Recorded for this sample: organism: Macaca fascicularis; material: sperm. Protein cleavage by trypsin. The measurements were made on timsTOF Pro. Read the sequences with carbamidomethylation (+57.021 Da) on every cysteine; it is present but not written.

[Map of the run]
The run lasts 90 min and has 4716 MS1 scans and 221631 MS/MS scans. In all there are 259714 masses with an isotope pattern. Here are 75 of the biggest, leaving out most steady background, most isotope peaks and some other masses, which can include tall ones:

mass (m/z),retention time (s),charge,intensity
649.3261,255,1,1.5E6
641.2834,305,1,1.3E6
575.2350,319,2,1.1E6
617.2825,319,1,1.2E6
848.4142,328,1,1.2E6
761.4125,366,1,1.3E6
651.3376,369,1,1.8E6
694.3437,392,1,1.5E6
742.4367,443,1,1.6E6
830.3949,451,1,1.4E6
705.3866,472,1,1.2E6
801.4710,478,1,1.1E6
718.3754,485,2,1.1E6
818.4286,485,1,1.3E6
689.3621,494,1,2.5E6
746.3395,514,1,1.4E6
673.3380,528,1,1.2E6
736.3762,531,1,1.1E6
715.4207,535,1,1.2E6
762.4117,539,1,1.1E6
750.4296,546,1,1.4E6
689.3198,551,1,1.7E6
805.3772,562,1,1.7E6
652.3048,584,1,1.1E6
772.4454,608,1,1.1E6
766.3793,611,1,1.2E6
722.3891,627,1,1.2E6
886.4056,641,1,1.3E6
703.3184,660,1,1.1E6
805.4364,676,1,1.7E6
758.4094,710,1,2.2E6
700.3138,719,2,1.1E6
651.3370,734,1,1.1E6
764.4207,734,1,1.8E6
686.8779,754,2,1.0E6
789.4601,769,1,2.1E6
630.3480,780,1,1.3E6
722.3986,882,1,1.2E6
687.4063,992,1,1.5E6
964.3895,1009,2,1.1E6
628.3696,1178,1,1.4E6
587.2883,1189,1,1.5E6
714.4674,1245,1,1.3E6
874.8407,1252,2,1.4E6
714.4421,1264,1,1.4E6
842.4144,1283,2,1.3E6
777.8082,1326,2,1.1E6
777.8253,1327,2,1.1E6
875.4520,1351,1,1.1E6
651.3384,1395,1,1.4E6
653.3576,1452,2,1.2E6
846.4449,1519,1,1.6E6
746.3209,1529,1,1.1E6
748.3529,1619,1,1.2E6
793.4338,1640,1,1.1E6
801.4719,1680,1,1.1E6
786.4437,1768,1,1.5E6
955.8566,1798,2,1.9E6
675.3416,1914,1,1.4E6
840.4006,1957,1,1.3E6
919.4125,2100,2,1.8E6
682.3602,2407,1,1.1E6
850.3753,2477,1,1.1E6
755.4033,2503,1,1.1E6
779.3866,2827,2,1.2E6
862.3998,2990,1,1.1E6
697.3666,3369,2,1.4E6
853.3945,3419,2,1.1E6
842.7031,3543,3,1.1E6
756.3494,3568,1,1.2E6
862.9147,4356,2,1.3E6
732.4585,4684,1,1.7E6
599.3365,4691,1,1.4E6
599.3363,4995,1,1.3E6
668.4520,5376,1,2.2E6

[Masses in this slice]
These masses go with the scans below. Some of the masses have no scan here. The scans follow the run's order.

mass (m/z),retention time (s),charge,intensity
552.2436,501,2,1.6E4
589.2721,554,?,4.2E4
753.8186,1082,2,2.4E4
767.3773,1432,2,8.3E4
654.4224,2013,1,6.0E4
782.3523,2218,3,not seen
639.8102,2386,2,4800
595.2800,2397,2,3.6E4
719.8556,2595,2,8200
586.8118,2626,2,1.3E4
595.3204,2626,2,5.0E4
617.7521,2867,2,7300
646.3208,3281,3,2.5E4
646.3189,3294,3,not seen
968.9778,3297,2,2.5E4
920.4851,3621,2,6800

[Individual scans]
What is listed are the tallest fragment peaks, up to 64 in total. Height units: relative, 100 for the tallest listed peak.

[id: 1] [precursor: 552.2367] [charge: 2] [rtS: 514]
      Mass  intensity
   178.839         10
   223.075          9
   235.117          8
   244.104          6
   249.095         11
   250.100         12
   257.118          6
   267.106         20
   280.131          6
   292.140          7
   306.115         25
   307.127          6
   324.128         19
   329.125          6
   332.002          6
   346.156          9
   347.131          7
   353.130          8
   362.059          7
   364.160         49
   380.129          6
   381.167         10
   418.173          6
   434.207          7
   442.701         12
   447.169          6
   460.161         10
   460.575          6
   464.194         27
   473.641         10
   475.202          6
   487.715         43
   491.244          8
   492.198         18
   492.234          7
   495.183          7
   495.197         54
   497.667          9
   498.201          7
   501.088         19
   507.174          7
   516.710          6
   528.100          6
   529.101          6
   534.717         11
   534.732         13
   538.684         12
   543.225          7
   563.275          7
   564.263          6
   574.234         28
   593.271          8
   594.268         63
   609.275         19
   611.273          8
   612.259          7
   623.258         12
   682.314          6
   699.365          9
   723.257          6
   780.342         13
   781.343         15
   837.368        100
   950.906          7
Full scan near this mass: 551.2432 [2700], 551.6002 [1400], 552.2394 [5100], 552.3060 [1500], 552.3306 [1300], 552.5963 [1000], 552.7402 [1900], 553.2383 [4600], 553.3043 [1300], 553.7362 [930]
Interpreted peaks:
244.104  internal GW
249.095  b2-H2O
267.106  b2
306.115  b3-H2O
324.128  b3
347.131  y3-NH3
364.160  y3
487.715  y8(2+)
492.198  b4-H2O
495.197  y4
543.225  p-H2O(2+)
594.268  y5
609.275  b5
780.342  y6
837.368  y7
What it could be:
1. EHGWVMCGK [very strong]

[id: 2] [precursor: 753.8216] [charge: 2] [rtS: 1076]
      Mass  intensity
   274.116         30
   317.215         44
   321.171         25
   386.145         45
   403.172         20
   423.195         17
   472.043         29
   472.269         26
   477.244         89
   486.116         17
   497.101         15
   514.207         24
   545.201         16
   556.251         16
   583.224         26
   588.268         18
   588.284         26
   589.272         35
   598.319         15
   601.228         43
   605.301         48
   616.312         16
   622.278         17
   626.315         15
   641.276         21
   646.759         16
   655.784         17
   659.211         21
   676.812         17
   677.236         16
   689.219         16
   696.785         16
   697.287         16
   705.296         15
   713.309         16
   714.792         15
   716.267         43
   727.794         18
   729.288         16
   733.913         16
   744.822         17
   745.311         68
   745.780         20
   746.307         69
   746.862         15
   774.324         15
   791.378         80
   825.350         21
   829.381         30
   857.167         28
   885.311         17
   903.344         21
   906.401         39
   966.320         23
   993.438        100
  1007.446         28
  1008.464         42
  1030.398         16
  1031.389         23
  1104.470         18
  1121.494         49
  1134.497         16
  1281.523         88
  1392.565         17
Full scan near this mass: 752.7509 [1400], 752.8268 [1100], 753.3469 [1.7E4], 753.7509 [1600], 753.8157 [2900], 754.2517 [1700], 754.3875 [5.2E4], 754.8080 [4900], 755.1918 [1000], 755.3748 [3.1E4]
Interpreted peaks:
317.215  y3
386.145  b3
477.244  y4
514.207  b4
583.224  b5-H2O
588.268  y5-NH3
601.228  b5
605.301  y5
696.785  y11-NH3(2+)
697.287  y11-NH3(2+) 13C
705.296  y11(2+)
716.267  b6
744.822  p-H2O(2+)
745.311  p-NH3(2+)
791.378  y6
885.311  b7-NH3
906.401  y7
993.438  y8
1030.398  b8
1104.470  y9-NH3
1121.494  y9
1281.523  y10
1392.565  y11-NH3
What it could be:
1. PQCQSDWQCLGK [very strong]

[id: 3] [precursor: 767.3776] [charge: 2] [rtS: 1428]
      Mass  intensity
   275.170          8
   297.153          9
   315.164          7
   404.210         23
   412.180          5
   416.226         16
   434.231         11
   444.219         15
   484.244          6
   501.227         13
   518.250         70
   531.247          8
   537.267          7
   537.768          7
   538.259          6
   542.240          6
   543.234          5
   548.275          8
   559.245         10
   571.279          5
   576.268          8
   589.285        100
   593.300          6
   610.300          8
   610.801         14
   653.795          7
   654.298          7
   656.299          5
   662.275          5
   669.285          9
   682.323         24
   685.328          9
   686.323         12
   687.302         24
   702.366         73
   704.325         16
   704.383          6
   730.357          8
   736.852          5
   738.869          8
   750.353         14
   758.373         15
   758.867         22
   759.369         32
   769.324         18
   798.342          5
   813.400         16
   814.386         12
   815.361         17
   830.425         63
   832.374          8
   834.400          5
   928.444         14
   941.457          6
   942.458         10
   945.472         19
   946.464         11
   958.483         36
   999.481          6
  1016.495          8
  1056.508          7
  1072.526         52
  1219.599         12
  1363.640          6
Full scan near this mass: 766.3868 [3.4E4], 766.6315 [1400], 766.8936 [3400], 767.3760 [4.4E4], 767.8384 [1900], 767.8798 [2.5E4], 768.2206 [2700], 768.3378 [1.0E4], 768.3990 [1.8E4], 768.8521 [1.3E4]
Interpreted peaks:
275.170  y2
297.153  b4-H2O
315.164  b4
404.210  y3
444.219  b5-H2O
484.244  internal NQQL
501.227  y4-NH3
518.250  y4
548.275  a6
559.245  b6-NH3
571.279  y5-H2O
576.268  b6
589.285  y5
610.300  y10(2+)
682.323  y12(2+)
686.323  b7-H2O
687.302  b7-NH3
702.366  y6
704.325  b7
730.357  y13-NH3(2+)
738.869  y13(2+)
758.373  p-H2O(2+)
758.867  p-NH3(2+)
759.369  p-NH3(2+) 13C
813.400  y7-NH3
814.386  b8-H2O
815.361  b8-NH3
830.425  y7
832.374  b8
928.444  b9-NH3
941.457  y8-NH3
945.472  b9
958.483  y8
999.481  b10-NH3
1016.495  b10
1072.526  y9
1219.599  y10
1363.640  y12
What it could be:
1. GLGSFNQQLANEQK [very strong]

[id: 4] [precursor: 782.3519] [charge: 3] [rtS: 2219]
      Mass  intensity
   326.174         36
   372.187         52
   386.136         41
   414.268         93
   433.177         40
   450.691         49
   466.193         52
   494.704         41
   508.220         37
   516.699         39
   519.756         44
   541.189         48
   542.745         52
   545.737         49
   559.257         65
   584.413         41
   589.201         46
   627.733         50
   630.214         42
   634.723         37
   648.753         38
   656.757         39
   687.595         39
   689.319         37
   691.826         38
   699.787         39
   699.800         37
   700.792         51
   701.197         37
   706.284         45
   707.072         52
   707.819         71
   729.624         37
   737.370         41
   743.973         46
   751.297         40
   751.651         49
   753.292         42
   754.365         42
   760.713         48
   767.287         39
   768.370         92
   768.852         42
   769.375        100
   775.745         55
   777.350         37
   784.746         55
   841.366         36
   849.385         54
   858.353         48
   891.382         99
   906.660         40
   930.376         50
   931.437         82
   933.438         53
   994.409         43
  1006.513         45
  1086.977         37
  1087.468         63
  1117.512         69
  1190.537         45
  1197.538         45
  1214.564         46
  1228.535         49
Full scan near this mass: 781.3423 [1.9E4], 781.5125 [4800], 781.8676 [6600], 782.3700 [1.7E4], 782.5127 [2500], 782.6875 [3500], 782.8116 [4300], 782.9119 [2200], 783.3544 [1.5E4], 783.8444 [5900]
Interpreted peaks:
414.268  y4
559.257  y9(2+)
707.819  b13(2+)
768.370  y7
891.382  y15(2+)
931.437  y8
1117.512  y9
1228.535  b12
What it could be:
1. GVAAQHSQCFAAWYGHCPGLK [moderate]

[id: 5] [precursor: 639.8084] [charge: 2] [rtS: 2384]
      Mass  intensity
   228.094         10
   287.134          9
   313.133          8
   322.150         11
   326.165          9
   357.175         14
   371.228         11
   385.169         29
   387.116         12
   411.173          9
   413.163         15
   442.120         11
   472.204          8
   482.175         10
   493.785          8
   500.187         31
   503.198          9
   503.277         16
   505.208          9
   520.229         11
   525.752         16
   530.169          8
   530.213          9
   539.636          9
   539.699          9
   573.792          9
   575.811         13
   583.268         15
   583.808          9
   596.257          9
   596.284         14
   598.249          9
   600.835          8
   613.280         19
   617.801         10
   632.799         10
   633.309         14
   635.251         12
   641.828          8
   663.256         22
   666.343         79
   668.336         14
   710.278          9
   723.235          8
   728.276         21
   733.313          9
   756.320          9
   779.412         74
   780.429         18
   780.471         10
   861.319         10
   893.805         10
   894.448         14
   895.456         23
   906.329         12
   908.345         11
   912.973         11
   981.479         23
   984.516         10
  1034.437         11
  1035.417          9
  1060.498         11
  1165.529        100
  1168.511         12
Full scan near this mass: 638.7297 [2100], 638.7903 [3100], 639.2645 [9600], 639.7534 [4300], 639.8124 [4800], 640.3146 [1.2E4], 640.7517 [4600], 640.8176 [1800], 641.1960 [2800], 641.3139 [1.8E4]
Interpreted peaks:
357.175  a4
371.228  y3-H2O
385.169  b4
472.204  a5
500.187  b5
503.277  y4
525.752  y9(2+)
583.268  y10(2+)
613.280  b6
666.343  y5
894.448  y7
981.479  y8
1165.529  y10
What it could be:
1. LDS(-18.01)SDIYNELK [moderate]
2. LD(-18.01)SSDIYNELK [very weak]
The site of the modification is ambiguous.

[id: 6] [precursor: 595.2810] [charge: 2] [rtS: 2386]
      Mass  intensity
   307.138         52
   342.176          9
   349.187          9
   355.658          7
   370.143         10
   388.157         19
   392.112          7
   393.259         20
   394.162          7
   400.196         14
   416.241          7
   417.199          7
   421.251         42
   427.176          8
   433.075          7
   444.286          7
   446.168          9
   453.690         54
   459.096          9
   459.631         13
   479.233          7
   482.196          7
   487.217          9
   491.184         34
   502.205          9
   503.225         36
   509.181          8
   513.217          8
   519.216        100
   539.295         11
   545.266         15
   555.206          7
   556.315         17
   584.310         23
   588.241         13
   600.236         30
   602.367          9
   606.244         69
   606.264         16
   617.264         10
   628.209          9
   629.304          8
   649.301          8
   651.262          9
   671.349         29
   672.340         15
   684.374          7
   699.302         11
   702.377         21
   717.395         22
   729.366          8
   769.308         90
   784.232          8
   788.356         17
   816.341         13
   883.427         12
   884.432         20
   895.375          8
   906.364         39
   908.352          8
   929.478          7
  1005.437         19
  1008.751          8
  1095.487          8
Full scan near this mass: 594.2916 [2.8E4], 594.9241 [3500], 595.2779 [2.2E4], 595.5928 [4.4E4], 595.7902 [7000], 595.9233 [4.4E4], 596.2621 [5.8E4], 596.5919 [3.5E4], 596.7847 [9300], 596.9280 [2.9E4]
Interpreted peaks:
307.138  y2
388.157  internal HYS
393.259  a4
400.196  internal VHY
421.251  b4
453.690  y7(2+)
502.205  y4-NH3
503.225  y8(2+)
513.217  b9-H2O(2+)
519.216  y4
556.315  a5
584.310  b5
588.241  y5-H2O
606.264  y5
671.349  b6
769.308  y6
883.427  b8
906.364  y7
1005.437  y8
What it could be:
1. AIVHYSPDCK [very strong]

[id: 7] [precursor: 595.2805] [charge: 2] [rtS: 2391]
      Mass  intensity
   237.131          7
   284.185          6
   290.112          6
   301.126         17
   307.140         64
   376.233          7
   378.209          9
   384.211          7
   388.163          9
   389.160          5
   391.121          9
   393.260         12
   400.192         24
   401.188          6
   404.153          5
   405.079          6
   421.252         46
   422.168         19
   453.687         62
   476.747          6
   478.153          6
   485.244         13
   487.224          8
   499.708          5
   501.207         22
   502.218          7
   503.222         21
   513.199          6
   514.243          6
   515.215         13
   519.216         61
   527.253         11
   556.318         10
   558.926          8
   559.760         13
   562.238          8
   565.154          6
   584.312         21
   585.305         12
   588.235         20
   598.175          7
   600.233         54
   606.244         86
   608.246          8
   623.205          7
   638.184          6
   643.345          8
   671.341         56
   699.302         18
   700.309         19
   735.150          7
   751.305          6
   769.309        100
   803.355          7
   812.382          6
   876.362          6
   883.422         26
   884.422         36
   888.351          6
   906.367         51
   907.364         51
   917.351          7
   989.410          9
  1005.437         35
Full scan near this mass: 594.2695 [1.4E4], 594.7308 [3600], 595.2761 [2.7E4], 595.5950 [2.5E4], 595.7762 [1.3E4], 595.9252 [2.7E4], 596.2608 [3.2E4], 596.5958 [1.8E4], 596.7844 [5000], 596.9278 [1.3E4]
The same precursor as scan 6 and at about the same time. Shared peaks include scan 6's b8, y2, y4, y6, y7, y7(2+), y8 and y8(2+).
Interpreted peaks:
237.131  internal VH
290.112  y2-NH3
301.126  internal HY
307.140  y2
400.192  internal VHY
404.153  y3-H2O
421.252  b4
422.168  y3
453.687  y7(2+)
487.224  internal VHYS
501.207  y4-H2O
503.222  y8(2+)
519.216  y4
556.318  a5
559.760  y9(2+)
584.312  b5
588.235  y5-H2O
606.244  y5
643.345  a6
671.341  b6
751.305  y6-H2O
769.309  y6
883.422  b8
888.351  y7-H2O
906.367  y7
907.364  y7 13C
1005.437  y8
What it could be:
1. AIVHYSPDCK [very strong]

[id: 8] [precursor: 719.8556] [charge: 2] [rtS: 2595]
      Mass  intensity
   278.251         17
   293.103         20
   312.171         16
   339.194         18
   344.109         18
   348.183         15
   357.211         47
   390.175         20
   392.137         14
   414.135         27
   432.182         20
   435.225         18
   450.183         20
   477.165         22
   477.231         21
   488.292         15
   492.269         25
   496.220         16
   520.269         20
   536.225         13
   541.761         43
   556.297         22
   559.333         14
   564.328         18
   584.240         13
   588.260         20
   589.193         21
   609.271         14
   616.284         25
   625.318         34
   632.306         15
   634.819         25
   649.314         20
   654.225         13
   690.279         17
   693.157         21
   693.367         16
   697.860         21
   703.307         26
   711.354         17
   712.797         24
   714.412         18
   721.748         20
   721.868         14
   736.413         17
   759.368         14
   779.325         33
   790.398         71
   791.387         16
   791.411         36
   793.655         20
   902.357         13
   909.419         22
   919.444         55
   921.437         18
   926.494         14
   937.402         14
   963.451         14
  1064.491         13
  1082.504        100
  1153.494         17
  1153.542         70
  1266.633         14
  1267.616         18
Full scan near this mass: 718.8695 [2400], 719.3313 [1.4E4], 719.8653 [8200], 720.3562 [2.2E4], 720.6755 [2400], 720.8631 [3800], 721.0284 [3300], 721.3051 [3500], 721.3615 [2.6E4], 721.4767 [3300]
Interpreted peaks:
339.194  b4-H2O
357.211  b4
477.231  internal IAYE
520.269  b5
541.761  y9(2+)
559.333  y5
625.318  y11-NH3(2+)
649.314  b6
711.354  p-NH3(2+)
790.398  y7
919.444  y8
1064.491  b10
1082.504  y9
1153.542  y10
1266.633  y11
What it could be:
1. TAIAYEACALIDK [very strong]

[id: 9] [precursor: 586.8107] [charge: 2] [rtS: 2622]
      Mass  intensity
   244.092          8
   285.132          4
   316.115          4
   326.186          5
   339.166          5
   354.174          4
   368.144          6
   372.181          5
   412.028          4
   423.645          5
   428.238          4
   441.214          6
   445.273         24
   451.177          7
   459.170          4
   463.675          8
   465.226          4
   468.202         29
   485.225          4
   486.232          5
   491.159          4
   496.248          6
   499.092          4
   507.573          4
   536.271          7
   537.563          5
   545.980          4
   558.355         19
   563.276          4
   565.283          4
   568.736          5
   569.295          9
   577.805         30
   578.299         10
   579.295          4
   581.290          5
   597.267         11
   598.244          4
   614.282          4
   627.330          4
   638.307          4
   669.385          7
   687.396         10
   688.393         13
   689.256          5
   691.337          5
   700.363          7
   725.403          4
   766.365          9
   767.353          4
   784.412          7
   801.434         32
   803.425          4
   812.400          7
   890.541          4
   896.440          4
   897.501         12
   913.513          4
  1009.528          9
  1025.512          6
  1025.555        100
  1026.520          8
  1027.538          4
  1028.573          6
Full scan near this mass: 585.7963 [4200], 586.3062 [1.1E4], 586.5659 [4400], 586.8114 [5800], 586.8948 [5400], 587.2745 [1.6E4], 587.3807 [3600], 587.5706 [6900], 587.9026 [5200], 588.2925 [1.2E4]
Interpreted peaks:
244.092  internal NE
339.166  internal Q(-17.03)LN
354.174  b3-H2O
445.273  y4
468.202  internal Q(-17.03)LNE
486.232  b4
558.355  y5
577.805  p-H2O(2+)
578.299  p-NH3(2+)
597.267  b5-H2O
598.244  b5-NH3
669.385  y6-H2O
687.396  y6
784.412  y7-NH3
801.434  y7
897.501  y8-NH3
1025.555  y9
1026.520  b9
What it could be:
1. FQ(-17.03)LNELQGLK [very weak]
2. FQLN(-17.03)ELQGLK [very weak]
The site of the modification is ambiguous.

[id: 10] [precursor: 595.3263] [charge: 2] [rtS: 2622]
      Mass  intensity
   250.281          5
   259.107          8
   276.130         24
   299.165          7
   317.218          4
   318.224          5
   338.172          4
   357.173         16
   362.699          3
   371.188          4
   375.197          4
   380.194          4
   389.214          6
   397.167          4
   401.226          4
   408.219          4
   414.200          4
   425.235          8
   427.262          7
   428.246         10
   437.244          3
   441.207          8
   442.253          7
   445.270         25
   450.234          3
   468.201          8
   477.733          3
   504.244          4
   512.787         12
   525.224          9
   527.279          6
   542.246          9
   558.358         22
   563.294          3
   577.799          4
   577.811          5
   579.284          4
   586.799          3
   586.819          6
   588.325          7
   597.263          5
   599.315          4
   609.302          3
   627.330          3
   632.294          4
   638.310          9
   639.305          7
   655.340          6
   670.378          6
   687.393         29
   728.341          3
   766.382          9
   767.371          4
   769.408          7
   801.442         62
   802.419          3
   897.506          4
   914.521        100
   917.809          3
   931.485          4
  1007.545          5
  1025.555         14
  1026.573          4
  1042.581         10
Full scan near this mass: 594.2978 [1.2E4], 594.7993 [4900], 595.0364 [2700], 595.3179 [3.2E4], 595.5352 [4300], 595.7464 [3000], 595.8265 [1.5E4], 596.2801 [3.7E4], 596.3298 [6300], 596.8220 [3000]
Interpreted peaks:
259.107  b2-NH3
276.130  b2
317.218  y3
357.173  internal LNE
371.188  internal ELQ
389.214  b3
401.226  y7(2+)
427.262  y4-H2O
428.246  y4-NH3
445.270  y4
512.787  y9-H2O(2+)
558.358  y5
586.819  p-NH3(2+)
632.294  b5
670.378  y6-NH3
687.393  y6
728.341  b6-NH3
801.442  y7
897.506  y8-NH3
914.521  y8
1025.555  b9-H2O
1042.581  y9
What it could be:
1. FQLNELQGLK [very strong]

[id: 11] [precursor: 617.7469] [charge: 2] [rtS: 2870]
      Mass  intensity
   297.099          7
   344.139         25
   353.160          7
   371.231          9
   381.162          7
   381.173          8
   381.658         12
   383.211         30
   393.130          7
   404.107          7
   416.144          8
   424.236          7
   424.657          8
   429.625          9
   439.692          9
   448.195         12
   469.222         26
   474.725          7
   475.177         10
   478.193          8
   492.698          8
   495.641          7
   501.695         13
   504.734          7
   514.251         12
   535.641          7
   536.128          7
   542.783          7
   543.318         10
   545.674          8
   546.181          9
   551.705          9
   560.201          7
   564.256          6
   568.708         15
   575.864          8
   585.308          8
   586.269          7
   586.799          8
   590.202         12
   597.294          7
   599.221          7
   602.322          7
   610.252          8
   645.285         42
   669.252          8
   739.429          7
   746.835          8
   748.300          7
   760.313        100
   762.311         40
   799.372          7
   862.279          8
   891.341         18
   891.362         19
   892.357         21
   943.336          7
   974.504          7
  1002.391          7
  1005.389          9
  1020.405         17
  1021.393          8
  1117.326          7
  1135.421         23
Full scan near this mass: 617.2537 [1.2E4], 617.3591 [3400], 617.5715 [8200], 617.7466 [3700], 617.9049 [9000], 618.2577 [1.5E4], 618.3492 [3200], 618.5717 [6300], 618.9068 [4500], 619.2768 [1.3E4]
Interpreted peaks:
344.139  b3
383.211  y3
475.177  b4
501.695  y8-H2O(2+)
514.251  y4
590.202  b5
645.285  y5
760.313  y6
891.362  y7
892.357  y7 13C
1002.391  y8-H2O
1020.405  y8
1135.421  y9
What it could be:
1. VDEMDMMHAR [very strong]

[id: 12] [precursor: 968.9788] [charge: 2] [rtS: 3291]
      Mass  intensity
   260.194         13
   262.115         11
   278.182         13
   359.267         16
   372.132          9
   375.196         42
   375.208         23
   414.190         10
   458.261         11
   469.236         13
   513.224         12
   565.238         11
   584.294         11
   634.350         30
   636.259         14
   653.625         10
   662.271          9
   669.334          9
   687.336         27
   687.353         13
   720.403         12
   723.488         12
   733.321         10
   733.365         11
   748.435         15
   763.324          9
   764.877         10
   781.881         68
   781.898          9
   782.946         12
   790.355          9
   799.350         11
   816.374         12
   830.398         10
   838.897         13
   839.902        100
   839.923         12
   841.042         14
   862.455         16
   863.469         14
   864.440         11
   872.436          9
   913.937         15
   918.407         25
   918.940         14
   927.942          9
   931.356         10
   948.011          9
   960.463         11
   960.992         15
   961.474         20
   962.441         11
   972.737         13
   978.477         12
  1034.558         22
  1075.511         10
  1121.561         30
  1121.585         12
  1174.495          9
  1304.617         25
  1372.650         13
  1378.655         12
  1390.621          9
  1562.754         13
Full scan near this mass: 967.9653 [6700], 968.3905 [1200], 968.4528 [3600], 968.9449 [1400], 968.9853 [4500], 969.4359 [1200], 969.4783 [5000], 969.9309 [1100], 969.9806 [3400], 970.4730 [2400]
Interpreted peaks:
260.194  y2
359.267  y3
375.208  b3
458.261  y9-H2O(2+)
634.350  y6
669.334  b6-H2O
687.353  b6
733.365  y14(2+)
781.898  y15(2+)
799.350  b7-NH3
816.374  b7
830.398  y16-NH3(2+)
838.897  y16(2+)
862.455  y8
960.463  p-NH3(2+)
1034.558  y10
1075.511  b10
1121.585  y11
1372.650  b13-H2O
1390.621  b13
1562.754  y15
What it could be:
1. IFNPSQESTADLSGMVLK [very strong]

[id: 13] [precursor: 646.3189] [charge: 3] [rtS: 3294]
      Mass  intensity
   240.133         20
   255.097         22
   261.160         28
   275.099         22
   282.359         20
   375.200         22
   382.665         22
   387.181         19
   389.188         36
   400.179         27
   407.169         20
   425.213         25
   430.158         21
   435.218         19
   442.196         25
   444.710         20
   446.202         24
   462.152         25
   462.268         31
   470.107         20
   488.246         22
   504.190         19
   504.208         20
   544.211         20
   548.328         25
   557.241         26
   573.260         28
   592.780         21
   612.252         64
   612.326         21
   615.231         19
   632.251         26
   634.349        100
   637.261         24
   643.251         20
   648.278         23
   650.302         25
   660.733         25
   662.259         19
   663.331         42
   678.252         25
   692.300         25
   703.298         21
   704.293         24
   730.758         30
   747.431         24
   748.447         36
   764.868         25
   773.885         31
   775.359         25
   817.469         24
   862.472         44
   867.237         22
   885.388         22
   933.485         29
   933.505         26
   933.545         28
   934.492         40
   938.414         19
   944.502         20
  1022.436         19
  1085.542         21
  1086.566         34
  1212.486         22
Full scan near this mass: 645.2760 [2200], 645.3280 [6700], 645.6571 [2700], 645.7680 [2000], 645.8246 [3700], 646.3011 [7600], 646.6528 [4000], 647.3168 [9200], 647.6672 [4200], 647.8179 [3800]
The same neutral mass as scan 12, in a different charge state and at about the same time. The peaks in common include scan 12's b3, y6 and y8.
Interpreted peaks:
261.160  b2
375.200  b3
634.349  y6
747.431  y7
862.472  y8
885.388  b8-H2O
933.505  y9
What it could be:
1. IFNPSQESTADLSGMVLK [strong]

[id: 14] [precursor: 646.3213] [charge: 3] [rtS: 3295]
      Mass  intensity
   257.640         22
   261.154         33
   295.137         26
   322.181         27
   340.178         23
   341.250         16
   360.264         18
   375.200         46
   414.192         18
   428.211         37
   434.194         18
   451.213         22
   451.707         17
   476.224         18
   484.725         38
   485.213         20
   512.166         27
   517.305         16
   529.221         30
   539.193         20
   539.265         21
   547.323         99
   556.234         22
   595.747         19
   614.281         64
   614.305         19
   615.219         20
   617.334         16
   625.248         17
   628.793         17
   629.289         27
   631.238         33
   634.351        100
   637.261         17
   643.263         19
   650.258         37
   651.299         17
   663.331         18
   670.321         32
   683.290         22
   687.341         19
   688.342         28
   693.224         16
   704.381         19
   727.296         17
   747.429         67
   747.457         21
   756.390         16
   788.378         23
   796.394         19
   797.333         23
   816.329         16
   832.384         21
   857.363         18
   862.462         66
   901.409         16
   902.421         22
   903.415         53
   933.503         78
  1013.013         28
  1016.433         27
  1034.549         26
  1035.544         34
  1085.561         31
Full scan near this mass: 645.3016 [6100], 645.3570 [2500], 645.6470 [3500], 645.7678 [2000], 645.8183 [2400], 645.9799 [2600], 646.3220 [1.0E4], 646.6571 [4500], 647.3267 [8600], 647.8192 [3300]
The same neutral mass as scan 12, at another charge and at about the same time. The peaks in common include that scan's b3, b6, y6, y8 and y10.
Interpreted peaks:
341.250  y3-H2O
375.200  b3
529.221  internal PSQES
547.323  y5
617.334  y6-NH3
634.351  y6
670.321  b6-NH3
687.341  b6
862.462  y8
903.415  b8
933.503  y9
1034.549  y10
1035.544  y10 13C
What it could be:
1. IFNPSQESTADLSGMVLK [strong]

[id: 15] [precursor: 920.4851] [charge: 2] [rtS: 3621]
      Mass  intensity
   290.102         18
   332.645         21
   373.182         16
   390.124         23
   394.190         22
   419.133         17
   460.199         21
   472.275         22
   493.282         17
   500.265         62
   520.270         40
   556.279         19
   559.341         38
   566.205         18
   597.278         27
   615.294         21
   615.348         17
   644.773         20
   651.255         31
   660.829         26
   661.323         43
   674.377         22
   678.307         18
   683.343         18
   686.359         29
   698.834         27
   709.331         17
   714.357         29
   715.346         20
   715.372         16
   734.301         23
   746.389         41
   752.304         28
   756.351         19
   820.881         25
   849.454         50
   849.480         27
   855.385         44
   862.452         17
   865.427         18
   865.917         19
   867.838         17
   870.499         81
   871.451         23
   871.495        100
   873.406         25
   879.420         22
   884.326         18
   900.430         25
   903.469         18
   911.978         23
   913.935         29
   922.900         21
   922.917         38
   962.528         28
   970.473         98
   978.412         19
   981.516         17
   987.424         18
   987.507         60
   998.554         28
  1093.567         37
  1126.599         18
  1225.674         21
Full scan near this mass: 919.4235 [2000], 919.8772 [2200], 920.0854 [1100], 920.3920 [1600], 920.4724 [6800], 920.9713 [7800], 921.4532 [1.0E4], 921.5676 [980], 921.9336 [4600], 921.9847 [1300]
Interpreted peaks:
472.275  a5
500.265  b5
559.341  y5
597.278  b6-H2O
615.294  b6
674.377  y6
714.357  b7
870.499  y8
911.978  p-NH3(2+)
970.473  b9
981.516  y9-NH3
998.554  y9
1126.599  y10
1225.674  y11
What it could be:
1. TGDLLDVQQPVDLGTLR [strong]

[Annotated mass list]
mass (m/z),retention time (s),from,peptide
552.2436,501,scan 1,EHGWVMCGK
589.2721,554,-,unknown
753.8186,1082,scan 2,PQCQSDWQCLGK
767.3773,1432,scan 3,GLGSFNQQLANEQK
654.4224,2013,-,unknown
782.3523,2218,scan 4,GVAAQHSQCFAAWYGHCPGLK (uncertain)
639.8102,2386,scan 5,LDS(-18.01)SDIYNELK (site uncertain)
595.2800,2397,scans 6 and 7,AIVHYSPDCK
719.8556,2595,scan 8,TAIAYEACALIDK
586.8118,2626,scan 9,FQ(-17.03)LNELQGLK (only a guess)
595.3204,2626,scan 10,FQLNELQGLK
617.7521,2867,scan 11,VDEMDMMHAR
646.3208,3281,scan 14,IFNPSQESTADLSGMVLK
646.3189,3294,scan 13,IFNPSQESTADLSGMVLK
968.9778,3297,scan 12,IFNPSQESTADLSGMVLK
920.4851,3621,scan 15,TGDLLDVQQPVDLGTLR